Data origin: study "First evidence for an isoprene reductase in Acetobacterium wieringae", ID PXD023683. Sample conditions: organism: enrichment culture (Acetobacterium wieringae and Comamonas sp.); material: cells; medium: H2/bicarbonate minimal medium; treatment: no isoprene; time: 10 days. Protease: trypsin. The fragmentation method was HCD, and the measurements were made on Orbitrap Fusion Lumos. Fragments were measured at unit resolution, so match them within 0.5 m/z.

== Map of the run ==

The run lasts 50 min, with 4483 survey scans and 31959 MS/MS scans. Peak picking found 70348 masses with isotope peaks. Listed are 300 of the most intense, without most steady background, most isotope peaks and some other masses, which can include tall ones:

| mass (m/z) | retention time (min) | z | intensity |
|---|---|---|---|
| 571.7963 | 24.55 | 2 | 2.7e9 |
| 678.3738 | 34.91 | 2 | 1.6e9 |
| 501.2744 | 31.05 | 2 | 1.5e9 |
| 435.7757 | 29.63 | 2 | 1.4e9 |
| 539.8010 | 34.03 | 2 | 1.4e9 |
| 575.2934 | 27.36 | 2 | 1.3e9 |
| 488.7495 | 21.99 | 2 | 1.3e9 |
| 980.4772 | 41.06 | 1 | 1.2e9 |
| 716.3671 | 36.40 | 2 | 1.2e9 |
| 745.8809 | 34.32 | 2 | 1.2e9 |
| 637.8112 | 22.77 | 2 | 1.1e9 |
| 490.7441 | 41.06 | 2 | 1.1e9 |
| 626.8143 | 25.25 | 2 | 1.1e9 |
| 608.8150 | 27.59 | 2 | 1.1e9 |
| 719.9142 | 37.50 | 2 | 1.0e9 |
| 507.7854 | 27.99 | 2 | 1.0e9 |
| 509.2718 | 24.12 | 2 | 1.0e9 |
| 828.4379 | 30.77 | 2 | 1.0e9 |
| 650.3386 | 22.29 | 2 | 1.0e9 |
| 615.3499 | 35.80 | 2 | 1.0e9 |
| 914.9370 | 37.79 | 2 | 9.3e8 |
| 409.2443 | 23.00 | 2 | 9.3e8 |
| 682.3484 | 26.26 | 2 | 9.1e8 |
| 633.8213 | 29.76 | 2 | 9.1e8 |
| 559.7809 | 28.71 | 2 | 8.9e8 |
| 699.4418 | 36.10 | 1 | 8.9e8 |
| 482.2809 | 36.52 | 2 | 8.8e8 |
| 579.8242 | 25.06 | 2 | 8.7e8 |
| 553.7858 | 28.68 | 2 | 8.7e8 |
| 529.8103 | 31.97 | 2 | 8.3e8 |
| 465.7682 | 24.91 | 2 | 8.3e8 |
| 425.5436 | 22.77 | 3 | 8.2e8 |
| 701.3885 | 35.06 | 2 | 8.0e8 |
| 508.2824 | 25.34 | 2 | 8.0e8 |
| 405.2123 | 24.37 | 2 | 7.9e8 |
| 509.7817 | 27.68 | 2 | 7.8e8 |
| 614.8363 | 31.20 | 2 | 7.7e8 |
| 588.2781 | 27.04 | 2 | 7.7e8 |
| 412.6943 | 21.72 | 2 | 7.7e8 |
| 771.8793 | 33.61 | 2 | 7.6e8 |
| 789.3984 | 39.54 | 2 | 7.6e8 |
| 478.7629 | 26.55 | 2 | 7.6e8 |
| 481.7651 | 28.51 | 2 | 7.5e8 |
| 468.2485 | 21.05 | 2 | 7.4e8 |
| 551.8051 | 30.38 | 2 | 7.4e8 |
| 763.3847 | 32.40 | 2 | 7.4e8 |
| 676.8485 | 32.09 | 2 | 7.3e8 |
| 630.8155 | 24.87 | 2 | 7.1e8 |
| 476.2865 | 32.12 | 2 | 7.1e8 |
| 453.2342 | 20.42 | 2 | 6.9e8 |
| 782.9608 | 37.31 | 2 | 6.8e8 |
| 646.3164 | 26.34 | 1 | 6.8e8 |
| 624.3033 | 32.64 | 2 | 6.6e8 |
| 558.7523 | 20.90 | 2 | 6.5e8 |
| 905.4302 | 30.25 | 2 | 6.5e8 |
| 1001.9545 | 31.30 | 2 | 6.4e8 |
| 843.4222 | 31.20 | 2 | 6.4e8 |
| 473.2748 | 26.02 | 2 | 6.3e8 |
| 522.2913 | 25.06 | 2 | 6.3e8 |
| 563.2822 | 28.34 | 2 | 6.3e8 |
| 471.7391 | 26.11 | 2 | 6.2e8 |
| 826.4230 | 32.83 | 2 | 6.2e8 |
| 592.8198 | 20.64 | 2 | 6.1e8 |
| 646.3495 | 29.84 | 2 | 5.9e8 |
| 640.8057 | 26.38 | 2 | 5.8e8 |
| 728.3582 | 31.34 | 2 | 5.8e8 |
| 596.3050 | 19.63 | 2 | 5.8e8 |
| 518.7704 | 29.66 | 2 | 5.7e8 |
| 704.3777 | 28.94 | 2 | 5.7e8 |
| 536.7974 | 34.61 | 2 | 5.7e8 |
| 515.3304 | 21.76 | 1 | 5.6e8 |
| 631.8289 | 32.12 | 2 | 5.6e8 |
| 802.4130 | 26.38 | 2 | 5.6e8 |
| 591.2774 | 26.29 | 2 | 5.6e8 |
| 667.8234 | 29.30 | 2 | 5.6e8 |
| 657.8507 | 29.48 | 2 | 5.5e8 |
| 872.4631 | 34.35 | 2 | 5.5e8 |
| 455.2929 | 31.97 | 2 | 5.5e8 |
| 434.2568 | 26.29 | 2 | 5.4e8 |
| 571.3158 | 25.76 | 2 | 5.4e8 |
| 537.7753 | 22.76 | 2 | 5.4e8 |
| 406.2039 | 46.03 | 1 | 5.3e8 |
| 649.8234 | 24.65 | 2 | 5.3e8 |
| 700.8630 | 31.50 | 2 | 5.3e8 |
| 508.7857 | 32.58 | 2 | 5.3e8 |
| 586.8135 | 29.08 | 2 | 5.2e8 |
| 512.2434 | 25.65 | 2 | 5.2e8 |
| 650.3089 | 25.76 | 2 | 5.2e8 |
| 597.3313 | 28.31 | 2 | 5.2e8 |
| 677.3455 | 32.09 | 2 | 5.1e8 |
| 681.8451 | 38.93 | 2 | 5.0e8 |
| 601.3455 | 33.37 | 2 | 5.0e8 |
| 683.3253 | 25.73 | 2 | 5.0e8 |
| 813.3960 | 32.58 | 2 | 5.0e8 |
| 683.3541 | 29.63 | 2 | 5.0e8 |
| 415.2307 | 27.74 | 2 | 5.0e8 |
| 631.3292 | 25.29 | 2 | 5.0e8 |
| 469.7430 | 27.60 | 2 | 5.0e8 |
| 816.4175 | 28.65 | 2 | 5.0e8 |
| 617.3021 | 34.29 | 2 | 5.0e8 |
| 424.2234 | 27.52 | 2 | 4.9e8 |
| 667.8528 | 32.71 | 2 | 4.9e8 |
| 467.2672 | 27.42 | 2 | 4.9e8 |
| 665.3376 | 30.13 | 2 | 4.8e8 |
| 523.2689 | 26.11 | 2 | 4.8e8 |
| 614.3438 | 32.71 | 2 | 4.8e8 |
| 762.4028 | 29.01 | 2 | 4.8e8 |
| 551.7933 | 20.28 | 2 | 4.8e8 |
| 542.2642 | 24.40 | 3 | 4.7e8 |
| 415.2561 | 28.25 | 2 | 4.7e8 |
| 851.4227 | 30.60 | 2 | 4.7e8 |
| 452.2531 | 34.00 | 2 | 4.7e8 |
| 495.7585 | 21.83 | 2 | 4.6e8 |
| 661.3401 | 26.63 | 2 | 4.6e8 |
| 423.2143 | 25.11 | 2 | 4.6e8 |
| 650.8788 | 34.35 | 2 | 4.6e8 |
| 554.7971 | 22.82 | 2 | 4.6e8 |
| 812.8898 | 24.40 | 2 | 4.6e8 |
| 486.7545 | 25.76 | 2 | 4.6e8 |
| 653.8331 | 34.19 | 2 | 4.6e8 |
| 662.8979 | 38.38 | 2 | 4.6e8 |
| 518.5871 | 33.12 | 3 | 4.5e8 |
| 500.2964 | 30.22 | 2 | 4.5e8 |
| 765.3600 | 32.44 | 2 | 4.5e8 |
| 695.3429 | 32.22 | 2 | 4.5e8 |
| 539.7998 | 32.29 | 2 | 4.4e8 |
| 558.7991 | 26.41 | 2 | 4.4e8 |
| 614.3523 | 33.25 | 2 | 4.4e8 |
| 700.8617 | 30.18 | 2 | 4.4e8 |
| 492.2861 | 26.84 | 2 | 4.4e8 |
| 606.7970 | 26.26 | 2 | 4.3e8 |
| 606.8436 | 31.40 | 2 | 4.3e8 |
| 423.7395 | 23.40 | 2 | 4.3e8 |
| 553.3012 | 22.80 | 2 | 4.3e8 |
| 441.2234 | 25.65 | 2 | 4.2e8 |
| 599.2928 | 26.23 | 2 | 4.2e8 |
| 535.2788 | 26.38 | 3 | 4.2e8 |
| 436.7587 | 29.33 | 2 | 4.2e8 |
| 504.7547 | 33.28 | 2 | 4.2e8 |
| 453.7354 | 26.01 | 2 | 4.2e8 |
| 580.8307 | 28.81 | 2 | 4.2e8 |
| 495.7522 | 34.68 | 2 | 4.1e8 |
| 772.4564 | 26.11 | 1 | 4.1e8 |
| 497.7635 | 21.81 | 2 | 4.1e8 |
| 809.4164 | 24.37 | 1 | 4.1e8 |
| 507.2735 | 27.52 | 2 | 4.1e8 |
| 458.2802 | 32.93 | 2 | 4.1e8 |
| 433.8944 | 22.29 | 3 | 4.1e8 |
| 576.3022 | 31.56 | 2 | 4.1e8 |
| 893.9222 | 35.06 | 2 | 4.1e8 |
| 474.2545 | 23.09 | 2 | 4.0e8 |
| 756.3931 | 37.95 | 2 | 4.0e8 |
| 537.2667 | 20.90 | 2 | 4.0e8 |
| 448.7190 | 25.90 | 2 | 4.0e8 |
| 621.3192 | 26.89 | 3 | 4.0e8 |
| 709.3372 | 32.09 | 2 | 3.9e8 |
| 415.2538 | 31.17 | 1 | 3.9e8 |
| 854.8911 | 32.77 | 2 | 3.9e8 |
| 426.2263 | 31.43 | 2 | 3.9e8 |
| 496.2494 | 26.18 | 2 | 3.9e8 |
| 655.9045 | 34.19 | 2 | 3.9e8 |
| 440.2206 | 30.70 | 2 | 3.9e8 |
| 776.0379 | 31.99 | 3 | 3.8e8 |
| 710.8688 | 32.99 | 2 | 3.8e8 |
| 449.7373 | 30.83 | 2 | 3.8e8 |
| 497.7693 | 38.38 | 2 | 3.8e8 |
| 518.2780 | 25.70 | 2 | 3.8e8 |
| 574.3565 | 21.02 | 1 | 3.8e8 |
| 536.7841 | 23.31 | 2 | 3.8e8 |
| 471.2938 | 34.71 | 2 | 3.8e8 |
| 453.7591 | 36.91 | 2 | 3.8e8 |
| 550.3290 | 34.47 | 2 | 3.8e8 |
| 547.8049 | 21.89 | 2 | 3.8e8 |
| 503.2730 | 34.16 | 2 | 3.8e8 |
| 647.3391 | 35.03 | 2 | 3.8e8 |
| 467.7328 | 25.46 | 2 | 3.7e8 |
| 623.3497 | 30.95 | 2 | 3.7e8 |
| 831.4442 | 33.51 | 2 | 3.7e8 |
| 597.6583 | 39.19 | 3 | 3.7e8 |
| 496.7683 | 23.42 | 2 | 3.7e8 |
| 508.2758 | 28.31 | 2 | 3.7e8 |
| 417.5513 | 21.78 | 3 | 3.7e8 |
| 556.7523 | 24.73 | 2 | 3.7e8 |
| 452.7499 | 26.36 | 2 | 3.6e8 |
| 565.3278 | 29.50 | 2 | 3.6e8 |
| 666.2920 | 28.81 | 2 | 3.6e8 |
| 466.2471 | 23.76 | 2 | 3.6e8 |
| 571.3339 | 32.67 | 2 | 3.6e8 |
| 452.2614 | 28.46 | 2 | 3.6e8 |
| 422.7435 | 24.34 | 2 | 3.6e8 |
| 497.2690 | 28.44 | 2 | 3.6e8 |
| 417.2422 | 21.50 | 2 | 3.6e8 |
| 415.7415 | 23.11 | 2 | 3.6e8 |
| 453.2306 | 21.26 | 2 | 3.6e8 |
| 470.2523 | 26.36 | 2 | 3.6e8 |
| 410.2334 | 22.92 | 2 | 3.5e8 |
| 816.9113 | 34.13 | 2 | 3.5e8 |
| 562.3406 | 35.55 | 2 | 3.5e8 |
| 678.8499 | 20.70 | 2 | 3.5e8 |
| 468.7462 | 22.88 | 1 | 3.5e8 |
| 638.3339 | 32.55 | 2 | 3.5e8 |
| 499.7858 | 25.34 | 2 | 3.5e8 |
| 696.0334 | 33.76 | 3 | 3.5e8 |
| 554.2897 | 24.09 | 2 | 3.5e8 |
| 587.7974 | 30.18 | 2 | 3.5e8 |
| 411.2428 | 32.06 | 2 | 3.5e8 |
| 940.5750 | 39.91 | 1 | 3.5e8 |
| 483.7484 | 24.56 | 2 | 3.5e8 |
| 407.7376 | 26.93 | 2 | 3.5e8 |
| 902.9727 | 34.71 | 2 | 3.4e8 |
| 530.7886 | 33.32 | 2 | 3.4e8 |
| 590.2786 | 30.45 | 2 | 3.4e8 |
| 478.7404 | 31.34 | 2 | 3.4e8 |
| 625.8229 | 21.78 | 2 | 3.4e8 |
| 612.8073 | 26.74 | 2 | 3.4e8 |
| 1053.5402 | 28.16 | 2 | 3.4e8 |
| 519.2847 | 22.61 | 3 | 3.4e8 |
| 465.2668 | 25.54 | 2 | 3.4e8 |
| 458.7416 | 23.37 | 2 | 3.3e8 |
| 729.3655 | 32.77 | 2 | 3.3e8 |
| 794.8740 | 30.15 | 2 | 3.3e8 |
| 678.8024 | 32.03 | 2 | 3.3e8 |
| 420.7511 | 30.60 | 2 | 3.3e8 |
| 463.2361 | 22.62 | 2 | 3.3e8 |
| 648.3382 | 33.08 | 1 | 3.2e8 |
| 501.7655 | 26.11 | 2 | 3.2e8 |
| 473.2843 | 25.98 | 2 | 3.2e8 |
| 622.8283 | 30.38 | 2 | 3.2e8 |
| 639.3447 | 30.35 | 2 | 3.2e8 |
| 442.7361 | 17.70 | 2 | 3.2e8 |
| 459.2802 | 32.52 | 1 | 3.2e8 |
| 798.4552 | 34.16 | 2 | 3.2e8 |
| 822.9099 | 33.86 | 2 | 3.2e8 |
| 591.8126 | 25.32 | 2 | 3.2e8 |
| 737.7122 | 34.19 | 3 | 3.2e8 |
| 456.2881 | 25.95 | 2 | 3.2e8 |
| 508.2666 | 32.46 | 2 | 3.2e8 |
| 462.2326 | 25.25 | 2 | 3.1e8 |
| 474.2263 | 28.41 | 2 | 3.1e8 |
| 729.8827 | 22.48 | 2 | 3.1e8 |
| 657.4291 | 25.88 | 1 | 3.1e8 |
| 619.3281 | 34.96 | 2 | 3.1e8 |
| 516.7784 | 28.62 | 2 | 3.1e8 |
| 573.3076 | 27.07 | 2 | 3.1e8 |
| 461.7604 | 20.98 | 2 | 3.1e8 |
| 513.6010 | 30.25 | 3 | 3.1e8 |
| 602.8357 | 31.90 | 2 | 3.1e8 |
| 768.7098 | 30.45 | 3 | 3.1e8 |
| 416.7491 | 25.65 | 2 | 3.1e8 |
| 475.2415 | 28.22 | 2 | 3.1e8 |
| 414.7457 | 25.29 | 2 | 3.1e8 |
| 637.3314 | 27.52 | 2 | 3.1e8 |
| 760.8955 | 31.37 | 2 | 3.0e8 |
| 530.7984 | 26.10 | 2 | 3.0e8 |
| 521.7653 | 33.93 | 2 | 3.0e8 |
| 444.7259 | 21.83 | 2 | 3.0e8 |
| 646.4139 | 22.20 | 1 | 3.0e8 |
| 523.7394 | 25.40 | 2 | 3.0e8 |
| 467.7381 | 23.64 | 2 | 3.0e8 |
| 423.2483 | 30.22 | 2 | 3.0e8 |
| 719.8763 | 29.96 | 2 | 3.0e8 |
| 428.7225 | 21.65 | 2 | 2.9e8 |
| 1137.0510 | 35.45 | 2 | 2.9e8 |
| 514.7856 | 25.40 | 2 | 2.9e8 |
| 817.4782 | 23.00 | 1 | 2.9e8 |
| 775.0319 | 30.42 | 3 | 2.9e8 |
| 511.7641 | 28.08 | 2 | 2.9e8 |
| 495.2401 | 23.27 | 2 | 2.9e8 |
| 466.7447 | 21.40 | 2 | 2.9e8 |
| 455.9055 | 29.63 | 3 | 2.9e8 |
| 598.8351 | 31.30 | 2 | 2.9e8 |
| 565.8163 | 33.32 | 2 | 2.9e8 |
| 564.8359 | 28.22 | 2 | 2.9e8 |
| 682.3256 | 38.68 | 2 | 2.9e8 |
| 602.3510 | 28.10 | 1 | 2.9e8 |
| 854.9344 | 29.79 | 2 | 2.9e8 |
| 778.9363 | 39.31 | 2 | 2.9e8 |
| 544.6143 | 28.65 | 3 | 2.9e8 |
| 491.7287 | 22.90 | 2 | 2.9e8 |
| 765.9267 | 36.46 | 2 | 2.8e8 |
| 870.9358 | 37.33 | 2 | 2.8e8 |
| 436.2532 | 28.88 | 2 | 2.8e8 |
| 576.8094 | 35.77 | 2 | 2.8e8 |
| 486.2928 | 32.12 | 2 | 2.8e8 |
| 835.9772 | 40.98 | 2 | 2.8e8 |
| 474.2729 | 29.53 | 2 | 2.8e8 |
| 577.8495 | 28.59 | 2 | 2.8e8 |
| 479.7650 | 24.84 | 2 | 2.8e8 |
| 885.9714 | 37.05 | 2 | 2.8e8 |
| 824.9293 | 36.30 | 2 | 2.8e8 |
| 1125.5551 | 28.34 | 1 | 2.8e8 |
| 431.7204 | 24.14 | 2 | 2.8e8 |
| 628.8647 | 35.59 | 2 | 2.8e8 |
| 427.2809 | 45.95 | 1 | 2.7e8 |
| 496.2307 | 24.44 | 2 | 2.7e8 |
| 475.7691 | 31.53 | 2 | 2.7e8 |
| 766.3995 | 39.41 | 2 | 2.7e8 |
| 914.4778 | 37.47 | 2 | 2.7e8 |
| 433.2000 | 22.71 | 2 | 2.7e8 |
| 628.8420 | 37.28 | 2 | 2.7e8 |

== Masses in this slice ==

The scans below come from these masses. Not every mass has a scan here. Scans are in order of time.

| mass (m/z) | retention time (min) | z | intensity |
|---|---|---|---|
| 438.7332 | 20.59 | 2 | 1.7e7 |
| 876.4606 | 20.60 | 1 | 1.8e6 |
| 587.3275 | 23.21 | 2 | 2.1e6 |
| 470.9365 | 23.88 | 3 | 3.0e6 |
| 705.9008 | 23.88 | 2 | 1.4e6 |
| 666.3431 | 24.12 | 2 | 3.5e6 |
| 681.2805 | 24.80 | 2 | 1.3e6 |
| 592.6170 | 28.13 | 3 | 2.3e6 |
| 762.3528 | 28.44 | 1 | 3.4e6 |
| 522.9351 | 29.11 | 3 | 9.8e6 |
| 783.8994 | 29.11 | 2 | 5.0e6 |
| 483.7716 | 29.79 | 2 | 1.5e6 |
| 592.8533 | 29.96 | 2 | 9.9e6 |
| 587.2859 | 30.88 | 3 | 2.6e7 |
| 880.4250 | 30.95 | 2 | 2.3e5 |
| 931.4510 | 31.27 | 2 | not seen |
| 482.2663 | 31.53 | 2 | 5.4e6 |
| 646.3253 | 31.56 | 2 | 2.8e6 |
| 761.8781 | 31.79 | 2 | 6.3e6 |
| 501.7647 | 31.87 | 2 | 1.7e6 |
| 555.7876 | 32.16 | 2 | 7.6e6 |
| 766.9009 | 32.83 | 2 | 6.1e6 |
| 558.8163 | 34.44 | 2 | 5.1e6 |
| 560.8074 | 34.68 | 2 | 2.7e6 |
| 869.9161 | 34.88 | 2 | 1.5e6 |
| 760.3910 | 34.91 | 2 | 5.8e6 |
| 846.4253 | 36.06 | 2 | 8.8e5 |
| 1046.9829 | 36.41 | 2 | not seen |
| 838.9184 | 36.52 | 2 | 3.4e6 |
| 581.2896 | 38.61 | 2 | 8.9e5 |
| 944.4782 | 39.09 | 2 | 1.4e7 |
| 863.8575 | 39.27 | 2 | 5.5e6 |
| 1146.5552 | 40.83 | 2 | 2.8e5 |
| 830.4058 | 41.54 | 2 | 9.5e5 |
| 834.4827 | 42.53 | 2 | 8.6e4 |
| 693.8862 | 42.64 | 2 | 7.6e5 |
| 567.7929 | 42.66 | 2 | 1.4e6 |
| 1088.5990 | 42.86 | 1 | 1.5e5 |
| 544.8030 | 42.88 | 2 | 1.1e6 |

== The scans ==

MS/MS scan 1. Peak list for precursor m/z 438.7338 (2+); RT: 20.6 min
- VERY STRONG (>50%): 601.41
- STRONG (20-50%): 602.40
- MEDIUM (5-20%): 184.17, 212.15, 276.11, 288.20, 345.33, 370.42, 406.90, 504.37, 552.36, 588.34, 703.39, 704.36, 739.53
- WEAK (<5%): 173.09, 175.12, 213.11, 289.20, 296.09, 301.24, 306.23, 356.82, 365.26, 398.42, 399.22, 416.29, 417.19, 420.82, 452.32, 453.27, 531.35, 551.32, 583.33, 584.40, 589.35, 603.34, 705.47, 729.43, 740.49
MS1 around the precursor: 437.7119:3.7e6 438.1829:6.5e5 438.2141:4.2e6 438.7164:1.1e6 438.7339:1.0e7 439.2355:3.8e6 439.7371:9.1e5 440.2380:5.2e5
Annotated peaks: y(1) 175.12, y(2) 288.20, y(4) 504.37, y(5) 601.41, y(6) 729.43, y(6)++ 365.26, b(2) 276.11, y(5)-H2O 583.33, y(5)-NH3 584.40, a(3) 345.33, y(5) 13C 602.40
ID: M[Oxidation]KPSELR
Confidence in the match: high, 98%

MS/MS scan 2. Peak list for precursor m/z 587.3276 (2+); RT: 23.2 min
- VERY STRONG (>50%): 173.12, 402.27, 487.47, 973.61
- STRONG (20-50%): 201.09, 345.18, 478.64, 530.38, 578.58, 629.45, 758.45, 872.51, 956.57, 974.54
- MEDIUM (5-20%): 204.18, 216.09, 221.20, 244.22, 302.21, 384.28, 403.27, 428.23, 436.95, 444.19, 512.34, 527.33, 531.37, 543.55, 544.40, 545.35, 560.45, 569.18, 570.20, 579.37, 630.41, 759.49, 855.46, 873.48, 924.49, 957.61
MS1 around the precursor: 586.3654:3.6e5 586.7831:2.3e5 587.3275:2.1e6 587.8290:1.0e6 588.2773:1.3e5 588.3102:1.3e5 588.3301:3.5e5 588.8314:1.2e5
Annotated peaks: y(2) 204.18, y(4) 402.27, y(5) 530.38, y(6) 629.45, y(7) 758.45, y(8) 872.51, y(8)++ 436.95, y(9) 973.61, y(9)++ 487.47, b(2) 201.09, b(3) 302.21, b(5) 545.35, y(4)-H2O 384.28, y(5)-H2O 512.34, y(8)-NH3 855.46, y(9)-NH3 956.57, b(5)-H2O 527.33, a(2) 173.12, p-H2O++ 578.58, y(4) 13C 403.27, y(5) 13C 531.37, y(6) 13C 630.41, y(7) 13C 759.49, y(8) 13C 873.48, y(9)-NH3 13C 957.61, y(9) 13C 974.54
ID: SITNEVKPTGK
Confidence in the match: high, 99%

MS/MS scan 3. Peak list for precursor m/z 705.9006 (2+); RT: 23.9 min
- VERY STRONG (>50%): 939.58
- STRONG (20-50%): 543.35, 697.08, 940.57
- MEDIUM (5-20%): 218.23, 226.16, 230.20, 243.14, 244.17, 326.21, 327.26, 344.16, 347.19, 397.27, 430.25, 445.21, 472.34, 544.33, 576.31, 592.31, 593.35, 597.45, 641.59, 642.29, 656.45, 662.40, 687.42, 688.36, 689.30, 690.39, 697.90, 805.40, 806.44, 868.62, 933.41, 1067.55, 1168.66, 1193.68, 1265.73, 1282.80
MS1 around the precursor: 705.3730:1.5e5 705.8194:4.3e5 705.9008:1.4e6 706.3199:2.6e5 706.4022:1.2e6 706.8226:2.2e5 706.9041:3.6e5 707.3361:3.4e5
Annotated peaks: y(2) 218.23, y(3) 347.19, y(5) 543.35, y(6) 656.45, y(9) 939.58, y(10) 1067.55, y(11) 1168.66, y(12) 1282.80, b(2) 243.14, b(3) 344.16, b(4) 472.34, b(8) 868.62, b(11) 1193.68, b(11)++ 597.45, y(12)-NH3 1265.73, b(2)-NH3 226.16, b(3)-H2O 326.21, p-H2O++ 697.08, y(5) 13C 544.33, y(9) 13C 940.57
ID: KNTKPGELPVEAK
Confidence in the match: high, 99%

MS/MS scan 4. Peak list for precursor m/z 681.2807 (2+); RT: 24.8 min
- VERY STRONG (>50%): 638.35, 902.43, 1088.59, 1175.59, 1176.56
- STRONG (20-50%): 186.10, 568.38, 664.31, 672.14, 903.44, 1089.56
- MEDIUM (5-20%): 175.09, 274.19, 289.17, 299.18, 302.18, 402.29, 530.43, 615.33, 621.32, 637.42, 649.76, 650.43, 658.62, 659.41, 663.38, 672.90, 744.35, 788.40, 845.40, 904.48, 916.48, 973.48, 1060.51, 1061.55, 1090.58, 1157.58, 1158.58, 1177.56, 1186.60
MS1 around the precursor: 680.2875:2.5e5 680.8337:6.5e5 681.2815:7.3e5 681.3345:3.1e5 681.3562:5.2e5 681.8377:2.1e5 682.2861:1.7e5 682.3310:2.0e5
Annotated peaks: y(1) 175.09, y(5) 615.33, y(6) 744.35, y(7) 845.40, y(8) 902.43, y(9) 973.48, y(10) 1060.51, b(3) 302.18, a(3) 274.19, p-H2O++ 672.14, y(8) 13C 903.44, y(10) 13C 1061.55
ID: N[Deamidated]GESAGTEGYGYR
Confidence in the match: fairly high, 95%

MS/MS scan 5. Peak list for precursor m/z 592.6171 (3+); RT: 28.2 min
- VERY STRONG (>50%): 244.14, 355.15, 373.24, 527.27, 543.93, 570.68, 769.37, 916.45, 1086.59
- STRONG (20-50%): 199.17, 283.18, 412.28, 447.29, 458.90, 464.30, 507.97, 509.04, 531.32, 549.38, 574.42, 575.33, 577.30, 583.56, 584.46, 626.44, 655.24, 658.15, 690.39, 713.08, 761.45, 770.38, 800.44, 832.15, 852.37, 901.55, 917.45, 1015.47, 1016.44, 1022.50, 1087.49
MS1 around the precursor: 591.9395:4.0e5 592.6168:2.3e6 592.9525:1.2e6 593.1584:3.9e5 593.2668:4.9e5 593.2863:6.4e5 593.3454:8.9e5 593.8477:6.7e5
Annotated peaks: y(3) 355.15, y(4) 412.28, y(5) 527.27, y(6) 655.24, y(7) 769.37, y(8) 916.45, y(8)++ 458.90, y(9) 1015.47, y(10) 1086.59, y(10)++ 543.93, y(12)++ 658.15, y(15)++ 832.15, b(5) 577.30, b(6) 690.39, b(7) 761.45, y(7) 13C 770.38, y(8) 13C 917.45, y(10) 13C 1087.49
ID: LGYQDIAVM[Oxidation]NQDGHAK
Confidence in the match: high, 99%

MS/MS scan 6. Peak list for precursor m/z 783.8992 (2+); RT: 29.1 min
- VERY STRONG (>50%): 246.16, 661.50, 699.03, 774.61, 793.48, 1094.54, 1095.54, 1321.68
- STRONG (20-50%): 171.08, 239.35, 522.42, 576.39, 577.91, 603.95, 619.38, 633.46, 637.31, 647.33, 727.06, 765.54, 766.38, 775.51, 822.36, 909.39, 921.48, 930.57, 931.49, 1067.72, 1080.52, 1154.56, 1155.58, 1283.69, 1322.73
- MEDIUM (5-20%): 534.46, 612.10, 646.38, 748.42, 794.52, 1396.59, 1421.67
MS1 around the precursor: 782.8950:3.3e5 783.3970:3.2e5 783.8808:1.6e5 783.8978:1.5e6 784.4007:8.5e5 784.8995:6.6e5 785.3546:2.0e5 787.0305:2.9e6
Annotated peaks: y(2) 246.16, y(6) 646.38, y(7) 793.48, y(8) 930.57, y(9) 1067.72, y(9)++ 534.46, y(10) 1154.56, y(10)++ 577.91, y(11) 1283.69, y(12) 1396.59, y(12)++ 699.03, y(13)++ 748.42, b(2) 171.08, b(6) 637.31, b(8) 921.48, b(11)++ 603.95, b(12) 1321.68, b(12)++ 661.50, y(11)-H2O++ 633.46, b(6)-H2O 619.38, y(7) 13C 794.52, y(8) 13C 931.49, b(12) 13C 1322.73
ID: AVLESHHFGIDDVK
Confidence in the match: high, 99%

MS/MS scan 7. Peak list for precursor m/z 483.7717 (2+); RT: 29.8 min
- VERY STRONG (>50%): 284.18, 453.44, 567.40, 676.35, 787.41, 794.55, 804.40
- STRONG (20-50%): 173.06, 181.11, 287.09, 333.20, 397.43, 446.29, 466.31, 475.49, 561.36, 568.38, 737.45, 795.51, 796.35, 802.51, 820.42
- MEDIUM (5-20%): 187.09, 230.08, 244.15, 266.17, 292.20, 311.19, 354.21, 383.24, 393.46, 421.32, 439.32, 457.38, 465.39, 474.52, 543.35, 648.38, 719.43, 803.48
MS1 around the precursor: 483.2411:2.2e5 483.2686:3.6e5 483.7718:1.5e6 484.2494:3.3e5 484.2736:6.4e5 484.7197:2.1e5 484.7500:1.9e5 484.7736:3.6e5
Annotated peaks: y(2) 284.18, y(5) 567.40, y(7) 737.45, y(8) 794.55, b(1) 173.06, b(2) 230.08, b(3) 287.09, b(8) 820.42, y(2)-H2O 266.17, y(7)-H2O 719.43, y(5) 13C 568.38, y(8) 13C 795.51
ID: [Carbamyl]-EGGIGIIHK
Confidence in the match: fairly high, 85%

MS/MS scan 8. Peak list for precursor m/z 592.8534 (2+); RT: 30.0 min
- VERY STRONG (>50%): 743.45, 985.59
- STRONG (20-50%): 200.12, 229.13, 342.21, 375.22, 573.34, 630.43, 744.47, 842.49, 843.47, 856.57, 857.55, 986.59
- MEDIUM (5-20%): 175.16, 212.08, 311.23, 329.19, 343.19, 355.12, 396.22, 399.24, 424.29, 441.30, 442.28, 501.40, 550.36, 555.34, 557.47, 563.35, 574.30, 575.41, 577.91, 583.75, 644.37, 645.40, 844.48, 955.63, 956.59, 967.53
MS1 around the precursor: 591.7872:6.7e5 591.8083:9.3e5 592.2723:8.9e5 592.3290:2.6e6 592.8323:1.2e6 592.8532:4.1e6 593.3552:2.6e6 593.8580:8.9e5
Annotated peaks: y(1) 175.16, y(4) 501.40, y(5) 630.43, y(6) 743.45, y(7) 856.57, y(8) 985.59, y(9)++ 557.47, b(2) 200.12, b(3) 329.19, b(4) 442.28, b(5) 555.34, y(8)-H2O 967.53, b(3)-H2O 311.23, b(4)-H2O 424.29, p-H2O++ 583.75, y(6) 13C 744.47, y(7) 13C 857.55, y(8) 13C 986.59
ID: AKEIIENIVR
Confidence in the match: high, 99%

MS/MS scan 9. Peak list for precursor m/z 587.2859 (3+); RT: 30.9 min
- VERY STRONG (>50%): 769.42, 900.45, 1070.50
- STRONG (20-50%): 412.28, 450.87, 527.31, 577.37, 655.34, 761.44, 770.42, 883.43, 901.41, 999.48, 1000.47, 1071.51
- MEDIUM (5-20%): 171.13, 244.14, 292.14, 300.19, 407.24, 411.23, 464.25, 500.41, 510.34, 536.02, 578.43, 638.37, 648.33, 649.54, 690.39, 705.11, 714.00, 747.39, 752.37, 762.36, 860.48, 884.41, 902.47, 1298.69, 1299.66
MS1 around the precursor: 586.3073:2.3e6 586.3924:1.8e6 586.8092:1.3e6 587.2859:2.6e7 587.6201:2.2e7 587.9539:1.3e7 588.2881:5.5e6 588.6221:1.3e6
Relative to scan 5, this peptide measures about 15.99 Da lighter. Recurring here: that scan's b(5), b(6), b(7), y(4), y(5), y(6) and y(7). Moved by the same mass, divided by the ion's charge: that scan's y(8) to 900.45, y(8)++ to 450.87, y(9) to 999.48, y(10) to 1070.50, y(10)++ to 536.02.
Annotated peaks: y(4) 412.28, y(5) 527.31, y(6) 655.34, y(7) 769.42, y(8) 900.45, y(8)++ 450.87, y(9) 999.48, y(9)++ 500.41, y(10) 1070.50, y(10)++ 536.02, y(12) 1298.69, y(13)++ 714.00, b(2) 171.13, b(5) 577.37, b(6) 690.39, b(7) 761.44, b(8) 860.48, y(5)-NH3 510.34, y(6)-NH3 638.37, y(7)-NH3 752.37, y(8)-NH3 883.43, y(13)-H2O++ 705.11, b(5) 13C 578.43, b(7) 13C 762.36, y(7) 13C 770.42, y(8)-NH3 13C 884.41, y(8) 13C 901.41, y(9) 13C 1000.47, y(10) 13C 1071.51, y(12) 13C 1299.66
ID: LGYQDIAVMNQDGHAK
Confidence in the match: high, 99%

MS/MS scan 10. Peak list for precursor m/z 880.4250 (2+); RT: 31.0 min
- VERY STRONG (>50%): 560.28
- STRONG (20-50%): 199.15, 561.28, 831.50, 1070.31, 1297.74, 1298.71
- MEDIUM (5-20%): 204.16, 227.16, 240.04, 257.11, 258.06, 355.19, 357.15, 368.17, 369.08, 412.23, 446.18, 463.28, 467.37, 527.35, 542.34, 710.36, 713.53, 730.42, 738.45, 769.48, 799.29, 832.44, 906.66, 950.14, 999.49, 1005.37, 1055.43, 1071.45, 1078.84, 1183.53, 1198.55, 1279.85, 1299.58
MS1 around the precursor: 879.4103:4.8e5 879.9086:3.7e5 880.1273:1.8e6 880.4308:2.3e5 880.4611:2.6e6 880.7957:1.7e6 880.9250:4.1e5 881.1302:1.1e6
Same neutral mass as scan 9, in a different charge state and at about the same time. Recurring here: scan 9's y(4), y(5), y(7), y(9) and y(10).
Annotated peaks: y(3) 355.19, y(4) 412.23, y(5) 527.35, y(7) 769.48, y(9) 999.49, y(10) 1070.31, y(11) 1183.53, b(5)-NH3 560.28, b(5)-NH3 13C 561.28, y(10) 13C 1071.45
ID: LGYQDIAVMNQDGHAK
Confidence in the match: high, 99%

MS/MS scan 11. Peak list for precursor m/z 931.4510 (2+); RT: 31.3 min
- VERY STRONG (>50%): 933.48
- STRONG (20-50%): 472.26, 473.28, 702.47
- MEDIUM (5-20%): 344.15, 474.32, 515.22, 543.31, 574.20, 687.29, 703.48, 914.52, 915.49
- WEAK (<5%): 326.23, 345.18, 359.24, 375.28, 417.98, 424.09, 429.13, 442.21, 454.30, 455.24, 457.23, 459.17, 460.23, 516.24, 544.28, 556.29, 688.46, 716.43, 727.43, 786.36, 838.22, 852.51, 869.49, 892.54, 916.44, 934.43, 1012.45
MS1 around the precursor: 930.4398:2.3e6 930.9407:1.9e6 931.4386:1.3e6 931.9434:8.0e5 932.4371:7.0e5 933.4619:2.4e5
Annotated peaks: nothing assigned
ID: unidentified

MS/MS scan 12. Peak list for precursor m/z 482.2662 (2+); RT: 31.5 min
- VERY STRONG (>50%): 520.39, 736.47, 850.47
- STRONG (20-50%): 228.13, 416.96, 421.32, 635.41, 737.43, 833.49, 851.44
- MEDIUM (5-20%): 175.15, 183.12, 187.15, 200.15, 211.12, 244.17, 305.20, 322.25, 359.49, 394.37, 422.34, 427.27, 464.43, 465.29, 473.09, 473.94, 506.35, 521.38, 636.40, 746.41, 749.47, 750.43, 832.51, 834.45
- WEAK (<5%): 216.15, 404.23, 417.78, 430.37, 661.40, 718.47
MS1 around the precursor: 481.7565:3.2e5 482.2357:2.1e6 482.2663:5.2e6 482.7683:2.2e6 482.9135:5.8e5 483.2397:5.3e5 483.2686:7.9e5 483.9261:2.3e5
Annotated peaks: y(1) 175.15, y(2) 322.25, y(3) 421.32, y(4) 520.39, y(5) 635.41, y(6) 736.47, y(7) 850.47, b(2) 228.13, y(2)-NH3 305.20, y(3)-NH3 404.23, y(6)-H2O 718.47, y(7)-H2O 832.51, y(7)-NH3 833.49, y(7)-H2O++ 416.96, b(2)-NH3 211.12, b(4)-NH3 427.27, a(2) 200.15, y(3) 13C 422.34, y(4) 13C 521.38, y(5) 13C 636.40, y(6) 13C 737.43, y(7)-NH3 13C 834.45, y(7) 13C 851.44
ID: LNTDVVFR
Confidence in the match: high, 99%

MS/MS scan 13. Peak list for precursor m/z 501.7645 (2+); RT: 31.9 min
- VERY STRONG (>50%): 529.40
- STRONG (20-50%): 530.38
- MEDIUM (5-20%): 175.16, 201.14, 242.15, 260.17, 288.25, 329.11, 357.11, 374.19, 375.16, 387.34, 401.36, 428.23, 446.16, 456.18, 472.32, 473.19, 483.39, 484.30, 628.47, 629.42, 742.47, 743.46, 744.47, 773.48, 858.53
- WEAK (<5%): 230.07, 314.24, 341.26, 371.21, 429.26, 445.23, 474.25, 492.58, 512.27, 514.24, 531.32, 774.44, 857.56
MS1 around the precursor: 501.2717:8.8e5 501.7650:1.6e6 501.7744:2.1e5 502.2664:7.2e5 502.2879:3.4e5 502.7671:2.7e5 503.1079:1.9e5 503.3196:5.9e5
Annotated peaks: y(2) 260.17, y(3) 375.16, y(7) 773.48, y(7)++ 387.34, b(3) 230.07, b(5) 472.32, b(8) 743.46, y(2)-H2O 242.15, b(4)-NH3 341.26, b(7) or y(6)-NH3 628.47, b(8) 13C 744.47, y(7) 13C 774.44
ID: GDGKNVGDLK
Confidence in the match: medium, 75%

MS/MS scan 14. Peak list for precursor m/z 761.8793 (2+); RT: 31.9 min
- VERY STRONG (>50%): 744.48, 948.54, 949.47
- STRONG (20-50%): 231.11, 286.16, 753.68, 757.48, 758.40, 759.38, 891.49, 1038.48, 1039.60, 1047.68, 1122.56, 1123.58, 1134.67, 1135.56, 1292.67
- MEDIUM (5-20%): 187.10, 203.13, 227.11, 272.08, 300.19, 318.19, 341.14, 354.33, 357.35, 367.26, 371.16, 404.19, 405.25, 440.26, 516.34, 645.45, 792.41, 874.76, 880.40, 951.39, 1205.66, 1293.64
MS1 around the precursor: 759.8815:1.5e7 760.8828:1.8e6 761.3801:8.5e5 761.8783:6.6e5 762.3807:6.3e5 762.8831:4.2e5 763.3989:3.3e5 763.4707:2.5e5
Annotated peaks: y(4) 516.34, y(5) 645.45, y(6) 744.48, y(7) 891.49, y(8) 948.54, y(9) 1047.68, y(10) 1134.67, y(11) 1205.66, y(12) 1292.67, b(2) 231.11, b(3) 318.19, b(3)-H2O 300.19, b(4)-H2O 371.16, a(2) 203.13, y(8) 13C 949.47, y(10) 13C 1135.56, y(12) 13C 1293.64
ID: TESASVGFVENINR
Confidence in the match: high, 99%

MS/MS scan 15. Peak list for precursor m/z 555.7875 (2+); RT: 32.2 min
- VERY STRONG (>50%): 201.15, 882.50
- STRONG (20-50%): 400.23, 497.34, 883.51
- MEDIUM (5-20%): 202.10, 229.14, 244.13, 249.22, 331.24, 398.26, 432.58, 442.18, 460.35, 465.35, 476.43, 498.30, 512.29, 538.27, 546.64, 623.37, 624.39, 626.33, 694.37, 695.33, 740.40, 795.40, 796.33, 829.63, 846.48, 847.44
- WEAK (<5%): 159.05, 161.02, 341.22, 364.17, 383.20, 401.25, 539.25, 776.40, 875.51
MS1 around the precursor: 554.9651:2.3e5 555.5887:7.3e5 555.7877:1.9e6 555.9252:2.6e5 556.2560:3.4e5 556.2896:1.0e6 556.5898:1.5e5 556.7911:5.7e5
Annotated peaks: y(3) 331.24, y(4) 460.35, y(5) 623.37, y(6) 694.37, y(7) 795.40, y(7)++ 398.26, y(8) 882.50, b(2) 229.14, b(4)-NH3 400.23, a(2) 201.15, b(4)-NH3 13C 401.25, y(5) 13C 624.39, y(6) 13C 695.33, y(7) 13C 796.33, y(8) 13C 883.51
ID: DISTAYEALK
Confidence in the match: high, 99%

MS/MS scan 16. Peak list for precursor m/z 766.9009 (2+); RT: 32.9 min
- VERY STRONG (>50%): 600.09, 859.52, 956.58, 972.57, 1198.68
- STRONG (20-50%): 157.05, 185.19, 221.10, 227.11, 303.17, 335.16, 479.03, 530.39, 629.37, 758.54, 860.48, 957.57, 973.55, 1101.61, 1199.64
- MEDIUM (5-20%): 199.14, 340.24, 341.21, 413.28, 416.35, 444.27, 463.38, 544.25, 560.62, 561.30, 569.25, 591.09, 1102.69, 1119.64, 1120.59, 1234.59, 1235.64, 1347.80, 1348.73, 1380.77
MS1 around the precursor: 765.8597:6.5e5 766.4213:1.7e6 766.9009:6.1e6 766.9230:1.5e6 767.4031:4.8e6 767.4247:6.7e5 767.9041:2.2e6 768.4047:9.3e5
Annotated peaks: y(3) 303.17, y(4) 416.35, y(5) 530.39, y(6) 629.37, y(8) 859.52, y(9) 972.57, y(10) 1101.61, y(11) 1198.68, y(11)++ 600.09, b(2) 221.10, b(3) 335.16, b(5) 561.30, y(11)-H2O++ 591.09, b(5)-NH3 544.25, y(8) 13C 860.48, y(9) 13C 973.55, y(10) 13C 1102.69, y(11) 13C 1199.64
ID: YGNPEITEVNIGVK
Confidence in the match: high, 99%

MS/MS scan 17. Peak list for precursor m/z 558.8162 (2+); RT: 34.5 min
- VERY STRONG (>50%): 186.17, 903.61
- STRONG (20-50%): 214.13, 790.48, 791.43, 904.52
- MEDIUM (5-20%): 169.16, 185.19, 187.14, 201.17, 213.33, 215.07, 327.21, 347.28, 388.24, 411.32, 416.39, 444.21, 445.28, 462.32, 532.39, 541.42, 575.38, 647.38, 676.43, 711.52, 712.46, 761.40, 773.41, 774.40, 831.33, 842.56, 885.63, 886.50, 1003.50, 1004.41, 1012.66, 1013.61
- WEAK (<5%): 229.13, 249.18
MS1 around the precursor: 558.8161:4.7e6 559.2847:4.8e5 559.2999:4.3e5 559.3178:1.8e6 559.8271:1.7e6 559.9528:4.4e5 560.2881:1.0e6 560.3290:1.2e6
Annotated peaks: y(3) 347.28, y(4) 462.32, y(5) 575.38, y(6) 676.43, y(7) 790.48, y(8) 903.61, b(2) 214.13, b(3) 327.21, y(4)-H2O 444.21, y(7)-NH3 773.41, y(8)-H2O 885.63, y(8)-NH3 886.50, a(2) 186.17, y(7) 13C 791.43, y(8) 13C 904.52
ID: NVINTLDSLK
Confidence in the match: high, 99%

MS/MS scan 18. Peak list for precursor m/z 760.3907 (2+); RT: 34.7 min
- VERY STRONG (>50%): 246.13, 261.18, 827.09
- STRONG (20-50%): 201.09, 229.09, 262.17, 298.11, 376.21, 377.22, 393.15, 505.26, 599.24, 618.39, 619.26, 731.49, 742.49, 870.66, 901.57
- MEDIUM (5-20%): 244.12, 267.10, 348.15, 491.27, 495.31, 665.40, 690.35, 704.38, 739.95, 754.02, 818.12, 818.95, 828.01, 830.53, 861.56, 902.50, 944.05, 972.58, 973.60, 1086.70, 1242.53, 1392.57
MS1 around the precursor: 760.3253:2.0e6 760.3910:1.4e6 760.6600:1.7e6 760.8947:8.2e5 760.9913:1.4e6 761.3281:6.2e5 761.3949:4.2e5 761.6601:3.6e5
Annotated peaks: y(2) 262.17, y(3) 377.22, y(4) 505.26, y(5) 618.39, y(6) 731.49, y(7) 830.53, y(8) 901.57, y(9) 972.58, y(10) 1086.70, y(12)++ 665.40, b(5) 619.26, b(6) 690.35, b(8) 902.50, y(2)-H2O 244.12
ID: [Carbamyl]-FDQNAAVLIKDDK
Confidence in the match: fairly high, 85%

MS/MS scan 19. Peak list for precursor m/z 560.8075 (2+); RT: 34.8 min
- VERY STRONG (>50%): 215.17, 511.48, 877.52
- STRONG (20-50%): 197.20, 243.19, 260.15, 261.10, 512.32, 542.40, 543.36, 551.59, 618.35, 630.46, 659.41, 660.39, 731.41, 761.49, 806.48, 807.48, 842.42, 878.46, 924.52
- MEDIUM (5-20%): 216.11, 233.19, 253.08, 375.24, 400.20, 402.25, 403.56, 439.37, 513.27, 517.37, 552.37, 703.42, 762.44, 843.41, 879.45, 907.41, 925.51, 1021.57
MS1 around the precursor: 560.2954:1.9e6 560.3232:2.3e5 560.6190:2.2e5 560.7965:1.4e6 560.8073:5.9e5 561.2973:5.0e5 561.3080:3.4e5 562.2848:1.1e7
Annotated peaks: y(5) 517.37, y(6) 630.46, y(7) 761.49, y(8) 924.52, y(9) 1021.57, y(9)++ 511.48, b(2) 197.20, b(6) 703.42, y(4)-H2O 400.20, p-H2O++ 551.59, y(7) 13C 762.44, y(8) 13C 925.51
ID: VPYMLVVGDK
Confidence in the match: high, 99%

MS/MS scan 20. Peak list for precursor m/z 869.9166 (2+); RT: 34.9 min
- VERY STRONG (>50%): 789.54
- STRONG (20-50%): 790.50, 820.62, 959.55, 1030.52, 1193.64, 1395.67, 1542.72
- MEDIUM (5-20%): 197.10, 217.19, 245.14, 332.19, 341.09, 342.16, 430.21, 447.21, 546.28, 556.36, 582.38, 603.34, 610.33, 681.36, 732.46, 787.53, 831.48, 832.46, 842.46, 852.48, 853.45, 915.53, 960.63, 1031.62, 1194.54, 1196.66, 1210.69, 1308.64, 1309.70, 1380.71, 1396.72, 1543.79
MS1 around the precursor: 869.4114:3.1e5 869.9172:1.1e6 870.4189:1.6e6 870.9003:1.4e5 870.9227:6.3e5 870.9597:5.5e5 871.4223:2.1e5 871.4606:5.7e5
Annotated peaks: y(5) 603.34, y(6) 732.46, y(7) 831.48, y(8) 959.55, y(9) 1030.52, y(10) 1193.64, y(11) 1308.64, y(12) 1395.67, y(13) 1542.72, y(14)++ 820.62, b(2) 197.10, a(6) 681.36, y(4) or b(5) 546.28, y(7) 13C 832.46, y(8) 13C 960.63, y(9) 13C 1031.62, y(10) 13C 1194.54, y(11) 13C 1309.70, y(12) 13C 1396.72, y(13) 13C 1543.79
ID: VPFSDYAQVEGEIER
Confidence in the match: high, 99%

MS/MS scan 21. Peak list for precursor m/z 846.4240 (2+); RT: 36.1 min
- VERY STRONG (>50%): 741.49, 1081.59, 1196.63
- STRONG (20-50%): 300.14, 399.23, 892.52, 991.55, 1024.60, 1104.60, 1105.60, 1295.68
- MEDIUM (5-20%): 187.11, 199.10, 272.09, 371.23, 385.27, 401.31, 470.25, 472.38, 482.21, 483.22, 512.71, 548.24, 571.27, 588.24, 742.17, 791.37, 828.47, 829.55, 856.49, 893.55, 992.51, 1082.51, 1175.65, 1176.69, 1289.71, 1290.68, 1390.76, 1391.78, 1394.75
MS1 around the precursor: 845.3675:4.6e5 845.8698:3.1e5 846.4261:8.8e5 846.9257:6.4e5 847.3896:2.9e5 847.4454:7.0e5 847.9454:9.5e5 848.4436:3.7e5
Annotated peaks: y(3) 401.31, y(4) 548.24, y(6) 791.37, y(7) 892.52, y(8) 991.55, y(9) 1104.60, y(10) 1175.65, y(11) 1289.71, y(12) 1390.76, b(6) 588.24, b(4)-H2O 385.27, b(6)-NH3 571.27, y(7) 13C 893.55, y(8) 13C 992.51, y(10) 13C 1176.69, y(11) 13C 1290.68, y(12) 13C 1391.78
ID: MGITNALVTNEFPER
Confidence in the match: high, 99%

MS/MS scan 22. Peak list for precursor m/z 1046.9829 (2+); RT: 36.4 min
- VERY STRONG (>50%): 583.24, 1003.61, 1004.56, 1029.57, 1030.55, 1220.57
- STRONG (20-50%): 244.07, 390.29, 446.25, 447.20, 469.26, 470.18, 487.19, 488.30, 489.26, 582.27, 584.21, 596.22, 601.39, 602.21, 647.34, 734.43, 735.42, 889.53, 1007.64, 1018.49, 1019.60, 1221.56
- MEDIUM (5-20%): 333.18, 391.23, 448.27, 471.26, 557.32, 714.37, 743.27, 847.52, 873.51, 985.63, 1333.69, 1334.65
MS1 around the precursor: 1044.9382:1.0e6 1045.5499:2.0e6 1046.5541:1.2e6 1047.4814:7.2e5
Annotated peaks: y(3) 333.18, y(4) 390.29, y(7) 647.34, y(8) 734.43, y(9) 847.52, y(11) 1018.49, y(13) 1220.57, y(14) 1333.69, b(2) 244.07, b(7) 873.51, b(5)-NH3 557.32, b(6)-NH3 743.27, y(13) 13C 1221.56, y(14) 13C 1334.65
ID: GWESNWISDGNLSGTVGEGK
Confidence in the match: high, 98%

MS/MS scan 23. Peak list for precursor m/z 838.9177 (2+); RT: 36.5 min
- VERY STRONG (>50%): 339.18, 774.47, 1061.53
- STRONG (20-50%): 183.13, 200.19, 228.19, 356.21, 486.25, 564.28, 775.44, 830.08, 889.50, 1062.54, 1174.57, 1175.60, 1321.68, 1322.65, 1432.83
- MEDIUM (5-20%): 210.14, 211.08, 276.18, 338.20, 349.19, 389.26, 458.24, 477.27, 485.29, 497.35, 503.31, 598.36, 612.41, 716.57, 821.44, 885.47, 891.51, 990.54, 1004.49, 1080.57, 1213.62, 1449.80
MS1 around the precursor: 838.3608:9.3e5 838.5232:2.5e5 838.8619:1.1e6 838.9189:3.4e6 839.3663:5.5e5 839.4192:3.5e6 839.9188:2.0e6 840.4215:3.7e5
Annotated peaks: y(3) 349.19, y(4) 477.27, y(5) 564.28, y(7) 774.47, y(8) 889.50, y(9) 1004.49, y(10) 1061.53, y(11) 1174.57, y(12) 1321.68, y(13) 1449.80, b(2) 228.19, b(3) 356.21, b(4) 503.31, y(13)-H2O++ 716.57, b(2)-H2O 210.14, b(2)-NH3 211.08, b(3)-H2O 338.20, b(3)-NH3 339.18, b(4)-H2O 485.29, b(4)-NH3 486.25, b(5)-H2O 598.36, b(8)-H2O 885.47, a(2) 200.19, p-H2O++ 830.08, y(7) 13C 775.44, y(10) 13C 1062.54, y(11) 13C 1175.60, y(12) 13C 1322.65
ID: QVQFLGDDPISQAMK
Confidence in the match: high, 99%

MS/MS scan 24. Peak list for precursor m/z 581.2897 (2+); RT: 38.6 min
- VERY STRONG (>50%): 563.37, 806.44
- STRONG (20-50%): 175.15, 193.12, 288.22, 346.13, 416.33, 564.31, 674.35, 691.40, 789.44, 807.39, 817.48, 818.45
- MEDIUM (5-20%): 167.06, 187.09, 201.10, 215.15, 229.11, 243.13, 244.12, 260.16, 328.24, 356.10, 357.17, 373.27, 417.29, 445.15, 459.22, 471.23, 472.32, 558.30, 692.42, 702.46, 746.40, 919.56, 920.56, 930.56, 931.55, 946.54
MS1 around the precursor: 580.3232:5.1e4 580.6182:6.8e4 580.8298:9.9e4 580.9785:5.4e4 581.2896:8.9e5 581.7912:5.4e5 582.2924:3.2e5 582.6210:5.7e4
Annotated peaks: y(1) 175.15, y(2) 288.22, y(3) 416.33, y(4) 563.37, y(5) 691.40, y(5)++ 346.13, y(6) 806.44, y(7) 919.56, b(2) 243.13, b(3) 356.10, b(4) 471.23, b(6) 746.40, y(5)-NH3 674.35, y(6)-NH3 789.44, a(2) 215.15, a(3) 328.24, y(4) 13C 564.31, y(5) 13C 692.42, y(6) 13C 807.39
ID: [Gln->pyro-Glu]-QMIDQFQLR
Confidence in the match: high, 99%

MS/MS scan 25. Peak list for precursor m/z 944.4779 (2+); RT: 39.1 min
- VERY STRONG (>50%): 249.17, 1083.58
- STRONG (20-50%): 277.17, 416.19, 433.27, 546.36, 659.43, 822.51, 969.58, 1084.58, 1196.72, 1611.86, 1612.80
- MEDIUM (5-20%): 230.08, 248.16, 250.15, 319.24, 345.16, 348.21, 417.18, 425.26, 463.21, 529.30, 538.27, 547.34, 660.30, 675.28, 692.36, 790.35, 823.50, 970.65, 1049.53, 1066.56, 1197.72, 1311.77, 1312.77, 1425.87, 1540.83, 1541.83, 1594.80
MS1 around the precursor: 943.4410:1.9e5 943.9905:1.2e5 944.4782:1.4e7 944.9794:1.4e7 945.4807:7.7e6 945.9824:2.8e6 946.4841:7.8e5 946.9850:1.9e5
Annotated peaks: y(2) 248.16, y(3) 319.24, y(4) 433.27, y(5) 546.36, y(6) 659.43, y(7) 822.51, y(8) 969.58, y(9) 1083.58, y(10) 1196.72, y(11) 1311.77, y(12) 1425.87, y(13) 1540.83, y(14) 1611.86, b(2) 277.17, b(3) 348.21, b(4) 463.21, b(6) 692.36, b(9) 1066.56, y(4)-NH3 416.19, y(5)-NH3 529.30, y(14)-NH3 1594.80, b(6)-NH3 675.28, b(9)-NH3 1049.53, a(2) 249.17, y(4)-NH3 13C 417.18, y(5) 13C 547.34, y(6) 13C 660.30, y(7) 13C 823.50, y(8) 13C 970.65, y(9) 13C 1084.58, y(10) 13C 1197.72, y(11) 13C 1312.77, y(13) 13C 1541.83, y(14) 13C 1612.80
ID: YIADNDINFYIINATK
Confidence in the match: high, 99%

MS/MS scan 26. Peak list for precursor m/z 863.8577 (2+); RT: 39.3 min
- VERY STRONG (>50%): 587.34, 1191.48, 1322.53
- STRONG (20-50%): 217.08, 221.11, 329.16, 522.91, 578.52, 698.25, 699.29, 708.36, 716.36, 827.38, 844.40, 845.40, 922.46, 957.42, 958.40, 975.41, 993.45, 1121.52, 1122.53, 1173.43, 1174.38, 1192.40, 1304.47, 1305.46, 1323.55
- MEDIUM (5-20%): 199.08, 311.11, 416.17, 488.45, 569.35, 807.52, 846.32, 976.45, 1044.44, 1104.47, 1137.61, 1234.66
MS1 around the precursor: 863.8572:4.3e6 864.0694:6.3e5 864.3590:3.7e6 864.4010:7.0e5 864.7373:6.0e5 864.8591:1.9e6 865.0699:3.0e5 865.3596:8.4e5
Annotated peaks: y(2) 221.11, b(3) 329.16, b(4) 416.17, b(6) 587.34, b(7) 716.36, b(8) 844.40, b(9) 975.41, b(11) 1191.48, b(12) 1322.53, b(3)-H2O 311.11, b(6)-H2O 569.35, b(7)-H2O 698.25, b(7)-NH3 699.29, b(8)-NH3 827.38, b(9)-H2O 957.42, b(10)-H2O 1044.44, b(11)-H2O 1173.43, b(12)-H2O 1304.47, b(9) 13C 976.45, b(11)-H2O 13C 1174.38, b(11) 13C 1192.40, b(12) 13C 1323.55
ID: EAQSGNEQMSEMLAAM
Confidence in the match: high, 99%

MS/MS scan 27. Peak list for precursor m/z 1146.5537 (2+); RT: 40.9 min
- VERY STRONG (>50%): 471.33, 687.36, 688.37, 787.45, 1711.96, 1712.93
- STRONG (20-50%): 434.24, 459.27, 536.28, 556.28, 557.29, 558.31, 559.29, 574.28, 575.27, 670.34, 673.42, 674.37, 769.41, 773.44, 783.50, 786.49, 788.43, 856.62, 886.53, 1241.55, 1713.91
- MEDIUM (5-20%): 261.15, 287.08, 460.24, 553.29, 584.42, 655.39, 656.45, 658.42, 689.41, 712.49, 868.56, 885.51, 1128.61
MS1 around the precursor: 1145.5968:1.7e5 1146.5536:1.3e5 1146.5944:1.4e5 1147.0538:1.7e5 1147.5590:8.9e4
Annotated peaks: y(2) 261.15, y(4) 471.33, y(5) 584.42, y(6) 655.39, y(7) 712.49, y(8) 783.50, y(17) 1711.96, y(17)++ 856.62, b(3) 287.08, b(4) 434.24, a(5) 553.29, y(17) 13C 1712.93
ID: N[Deamidated]GNFFPASEDGQMIAGALPINK
Confidence in the match: medium, 70%
Alternative assignments: NGN[Deamidated]FFPASEDGQMIAGALPINK (very low, 15%)

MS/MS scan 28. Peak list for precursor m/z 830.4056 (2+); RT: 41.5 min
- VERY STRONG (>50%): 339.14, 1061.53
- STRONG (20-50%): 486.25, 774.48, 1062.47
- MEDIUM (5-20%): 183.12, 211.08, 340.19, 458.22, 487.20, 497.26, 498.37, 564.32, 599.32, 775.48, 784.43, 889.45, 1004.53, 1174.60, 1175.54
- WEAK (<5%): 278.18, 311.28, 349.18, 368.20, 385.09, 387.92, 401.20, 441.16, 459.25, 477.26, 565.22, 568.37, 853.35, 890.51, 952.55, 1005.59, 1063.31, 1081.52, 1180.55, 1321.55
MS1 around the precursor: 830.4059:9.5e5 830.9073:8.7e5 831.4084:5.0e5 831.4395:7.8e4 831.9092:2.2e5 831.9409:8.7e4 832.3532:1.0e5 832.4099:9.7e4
Relative to scan 23, this peptide measures about 17.02 Da lighter. Recurring here: that scan's y(4), y(5), y(7), y(8), y(9), y(10), y(11) and y(12). Shifted by that mass: that scan's b(2) to 211.08, b(3) to 339.14, b(4) to 486.25.
Annotated peaks: y(2) 278.18, y(3) 349.18, y(4) 477.26, y(5) 564.32, y(7) 774.48, y(7)++ 387.92, y(8) 889.45, y(9) 1004.53, y(10) 1061.53, y(11) 1174.60, y(12) 1321.55, b(2) 211.08, b(3) 339.14, b(4) 486.25, b(5) 599.32, a(2) 183.12, a(3) 311.28, a(4) 458.22, b(4) 13C 487.20, y(5) 13C 565.22, y(7) 13C 775.48, y(8) 13C 890.51, y(9) 13C 1005.59, y(10) 13C 1062.47, y(11) 13C 1175.54
ID: [Gln->pyro-Glu]-QVQFLGDDPISQAMK
Confidence in the match: high, 99%

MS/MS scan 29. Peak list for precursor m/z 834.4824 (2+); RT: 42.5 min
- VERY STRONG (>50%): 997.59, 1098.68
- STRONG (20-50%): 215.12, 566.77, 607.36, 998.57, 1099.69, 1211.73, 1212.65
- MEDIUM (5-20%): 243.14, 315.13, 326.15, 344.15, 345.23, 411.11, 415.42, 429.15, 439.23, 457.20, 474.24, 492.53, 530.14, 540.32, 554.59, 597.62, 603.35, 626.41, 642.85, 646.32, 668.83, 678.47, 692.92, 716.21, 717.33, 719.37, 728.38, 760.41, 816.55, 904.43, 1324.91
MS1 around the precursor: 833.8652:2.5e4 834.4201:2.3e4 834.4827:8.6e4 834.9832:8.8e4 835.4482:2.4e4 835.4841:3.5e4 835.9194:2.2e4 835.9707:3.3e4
Annotated peaks: y(3) 345.23, y(4) 474.24, y(5) 603.35, y(9) 997.59, y(10) 1098.68, y(11) 1211.73, y(12) 1324.91, b(2) 243.14, b(3) 344.15, b(4) 457.20, b(3)-H2O 326.15, b(4)-H2O 439.23, a(2) 215.12, y(9) 13C 998.57, y(10) 13C 1099.69, y(11) 13C 1212.65
ID: EITLITPIAIEEGLR
Confidence in the match: high, 99%

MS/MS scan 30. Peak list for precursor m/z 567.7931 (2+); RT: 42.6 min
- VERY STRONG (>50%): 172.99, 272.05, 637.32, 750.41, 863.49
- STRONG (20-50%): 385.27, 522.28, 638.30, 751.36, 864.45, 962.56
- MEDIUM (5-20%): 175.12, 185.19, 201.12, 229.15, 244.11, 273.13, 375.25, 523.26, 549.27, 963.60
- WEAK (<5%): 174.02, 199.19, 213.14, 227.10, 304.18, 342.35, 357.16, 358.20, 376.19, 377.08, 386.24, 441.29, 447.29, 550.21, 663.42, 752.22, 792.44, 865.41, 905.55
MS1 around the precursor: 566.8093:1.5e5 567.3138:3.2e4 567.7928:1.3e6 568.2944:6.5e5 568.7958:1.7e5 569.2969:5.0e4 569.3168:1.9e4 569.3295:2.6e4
Annotated peaks: y(1) 175.12, y(2) 304.18, y(3) 375.25, y(4) 522.28, y(5) 637.32, y(6) 750.41, y(7) 863.49, y(8) 962.56, b(1) 172.99, b(2) 272.05, b(3) 385.27, a(2) 244.11, b(3) 13C 386.24, y(4) 13C 523.26, y(5) 13C 638.30, y(6) 13C 751.36, y(7) 13C 864.45, y(8) 13C 963.60
ID: [Carbamyl]-EVLLDFAER
Confidence in the match: fairly high, 85%

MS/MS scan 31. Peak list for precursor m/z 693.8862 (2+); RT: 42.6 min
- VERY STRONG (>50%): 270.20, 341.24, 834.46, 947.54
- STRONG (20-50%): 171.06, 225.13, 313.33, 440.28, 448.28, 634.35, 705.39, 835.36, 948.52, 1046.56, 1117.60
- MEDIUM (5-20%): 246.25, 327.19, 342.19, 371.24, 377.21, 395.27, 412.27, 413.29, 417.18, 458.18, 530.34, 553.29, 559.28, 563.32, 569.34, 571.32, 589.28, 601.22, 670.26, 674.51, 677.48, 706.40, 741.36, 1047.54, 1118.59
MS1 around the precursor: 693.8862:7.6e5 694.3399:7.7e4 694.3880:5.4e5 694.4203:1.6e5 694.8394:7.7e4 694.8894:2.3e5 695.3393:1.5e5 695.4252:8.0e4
Annotated peaks: y(2) 246.25, y(3) 377.21, y(4) 448.28, y(5) 563.32, y(6) 634.35, y(7) 705.39, y(8) 834.46, y(9) 947.54, y(10) 1046.56, y(11) 1117.60, y(11)++ 559.28, b(2) 171.06, b(3) 270.20, b(4) 341.24, b(5) 440.28, b(6) 553.29, a(4) 313.33, a(5) 412.27, y(7) 13C 706.40, y(8) 13C 835.36, y(9) 13C 948.52, y(10) 13C 1047.54, y(11) 13C 1118.59
ID: GLVAVIEAADAMVK
Confidence in the match: high, 99%

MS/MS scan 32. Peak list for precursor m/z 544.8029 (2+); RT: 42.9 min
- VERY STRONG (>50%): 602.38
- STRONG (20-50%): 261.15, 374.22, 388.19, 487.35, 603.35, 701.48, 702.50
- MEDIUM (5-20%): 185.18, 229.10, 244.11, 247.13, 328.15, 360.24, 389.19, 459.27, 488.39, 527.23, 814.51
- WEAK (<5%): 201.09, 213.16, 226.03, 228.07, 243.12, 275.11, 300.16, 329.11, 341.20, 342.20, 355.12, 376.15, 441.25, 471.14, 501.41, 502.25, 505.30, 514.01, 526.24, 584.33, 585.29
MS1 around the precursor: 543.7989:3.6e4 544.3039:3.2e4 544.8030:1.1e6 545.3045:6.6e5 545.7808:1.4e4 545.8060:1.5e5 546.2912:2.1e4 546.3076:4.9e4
Annotated peaks: y(2) 261.15, y(3) 374.22, y(4) 487.35, y(5) 602.38, y(6) 701.48, y(7) 814.51, b(2) 275.11, b(3) 388.19, y(2)-H2O 243.12, a(2) 247.13, a(3) 360.24, a(4) 459.27, b(3) 13C 389.19, y(4) 13C 488.39, y(5) 13C 603.35, y(6) 13C 702.50
ID: [Gln->pyro-Glu]-QYLVDLLNK
Confidence in the match: high, 99%

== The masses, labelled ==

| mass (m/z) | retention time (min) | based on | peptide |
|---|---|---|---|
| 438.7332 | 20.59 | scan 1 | M[Oxidation]KPSELR |
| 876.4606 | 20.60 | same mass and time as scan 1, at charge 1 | M[Oxidation]KPSELR |
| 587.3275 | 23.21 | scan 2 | SITNEVKPTGK |
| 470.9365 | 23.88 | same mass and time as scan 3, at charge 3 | KNTKPGELPVEAK |
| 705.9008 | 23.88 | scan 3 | KNTKPGELPVEAK |
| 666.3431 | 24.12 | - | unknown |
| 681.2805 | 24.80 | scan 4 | N[Deamidated]GESAGTEGYGYR |
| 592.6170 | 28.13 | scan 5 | LGYQDIAVM[Oxidation]NQDGHAK |
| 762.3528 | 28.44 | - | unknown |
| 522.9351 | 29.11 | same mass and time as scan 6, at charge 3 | AVLESHHFGIDDVK |
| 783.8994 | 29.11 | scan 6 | AVLESHHFGIDDVK |
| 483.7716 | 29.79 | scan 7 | [Carbamyl]-EGGIGIIHK |
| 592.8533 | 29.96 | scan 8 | AKEIIENIVR |
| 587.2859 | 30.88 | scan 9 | LGYQDIAVMNQDGHAK |
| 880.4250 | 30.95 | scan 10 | LGYQDIAVMNQDGHAK |
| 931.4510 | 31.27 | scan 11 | unknown |
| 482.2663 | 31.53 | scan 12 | LNTDVVFR |
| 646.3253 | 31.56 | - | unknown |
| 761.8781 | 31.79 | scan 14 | TESASVGFVENINR |
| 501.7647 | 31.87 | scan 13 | GDGKNVGDLK (uncertain) |
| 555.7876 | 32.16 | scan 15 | DISTAYEALK |
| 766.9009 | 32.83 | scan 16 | YGNPEITEVNIGVK |
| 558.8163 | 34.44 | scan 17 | NVINTLDSLK |
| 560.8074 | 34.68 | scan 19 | VPYMLVVGDK |
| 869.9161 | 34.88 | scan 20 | VPFSDYAQVEGEIER |
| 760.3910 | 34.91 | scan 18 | [Carbamyl]-FDQNAAVLIKDDK |
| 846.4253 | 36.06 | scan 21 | MGITNALVTNEFPER |
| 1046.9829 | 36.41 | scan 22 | GWESNWISDGNLSGTVGEGK |
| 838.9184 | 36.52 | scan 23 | QVQFLGDDPISQAMK |
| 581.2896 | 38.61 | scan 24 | [Gln->pyro-Glu]-QMIDQFQLR |
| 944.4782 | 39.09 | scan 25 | YIADNDINFYIINATK |
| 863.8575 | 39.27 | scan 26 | EAQSGNEQMSEMLAAM |
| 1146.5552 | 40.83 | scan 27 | N[Deamidated]GNFFPASEDGQMIAGALPINK (uncertain) |
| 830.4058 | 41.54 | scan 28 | [Gln->pyro-Glu]-QVQFLGDDPISQAMK |
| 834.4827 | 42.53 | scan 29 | EITLITPIAIEEGLR |
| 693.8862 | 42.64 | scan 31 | GLVAVIEAADAMVK |
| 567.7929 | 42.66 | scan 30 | [Carbamyl]-EVLLDFAER |
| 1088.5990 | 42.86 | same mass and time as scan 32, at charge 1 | [Gln->pyro-Glu]-QYLVDLLNK |
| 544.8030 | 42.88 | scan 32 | [Gln->pyro-Glu]-QYLVDLLNK |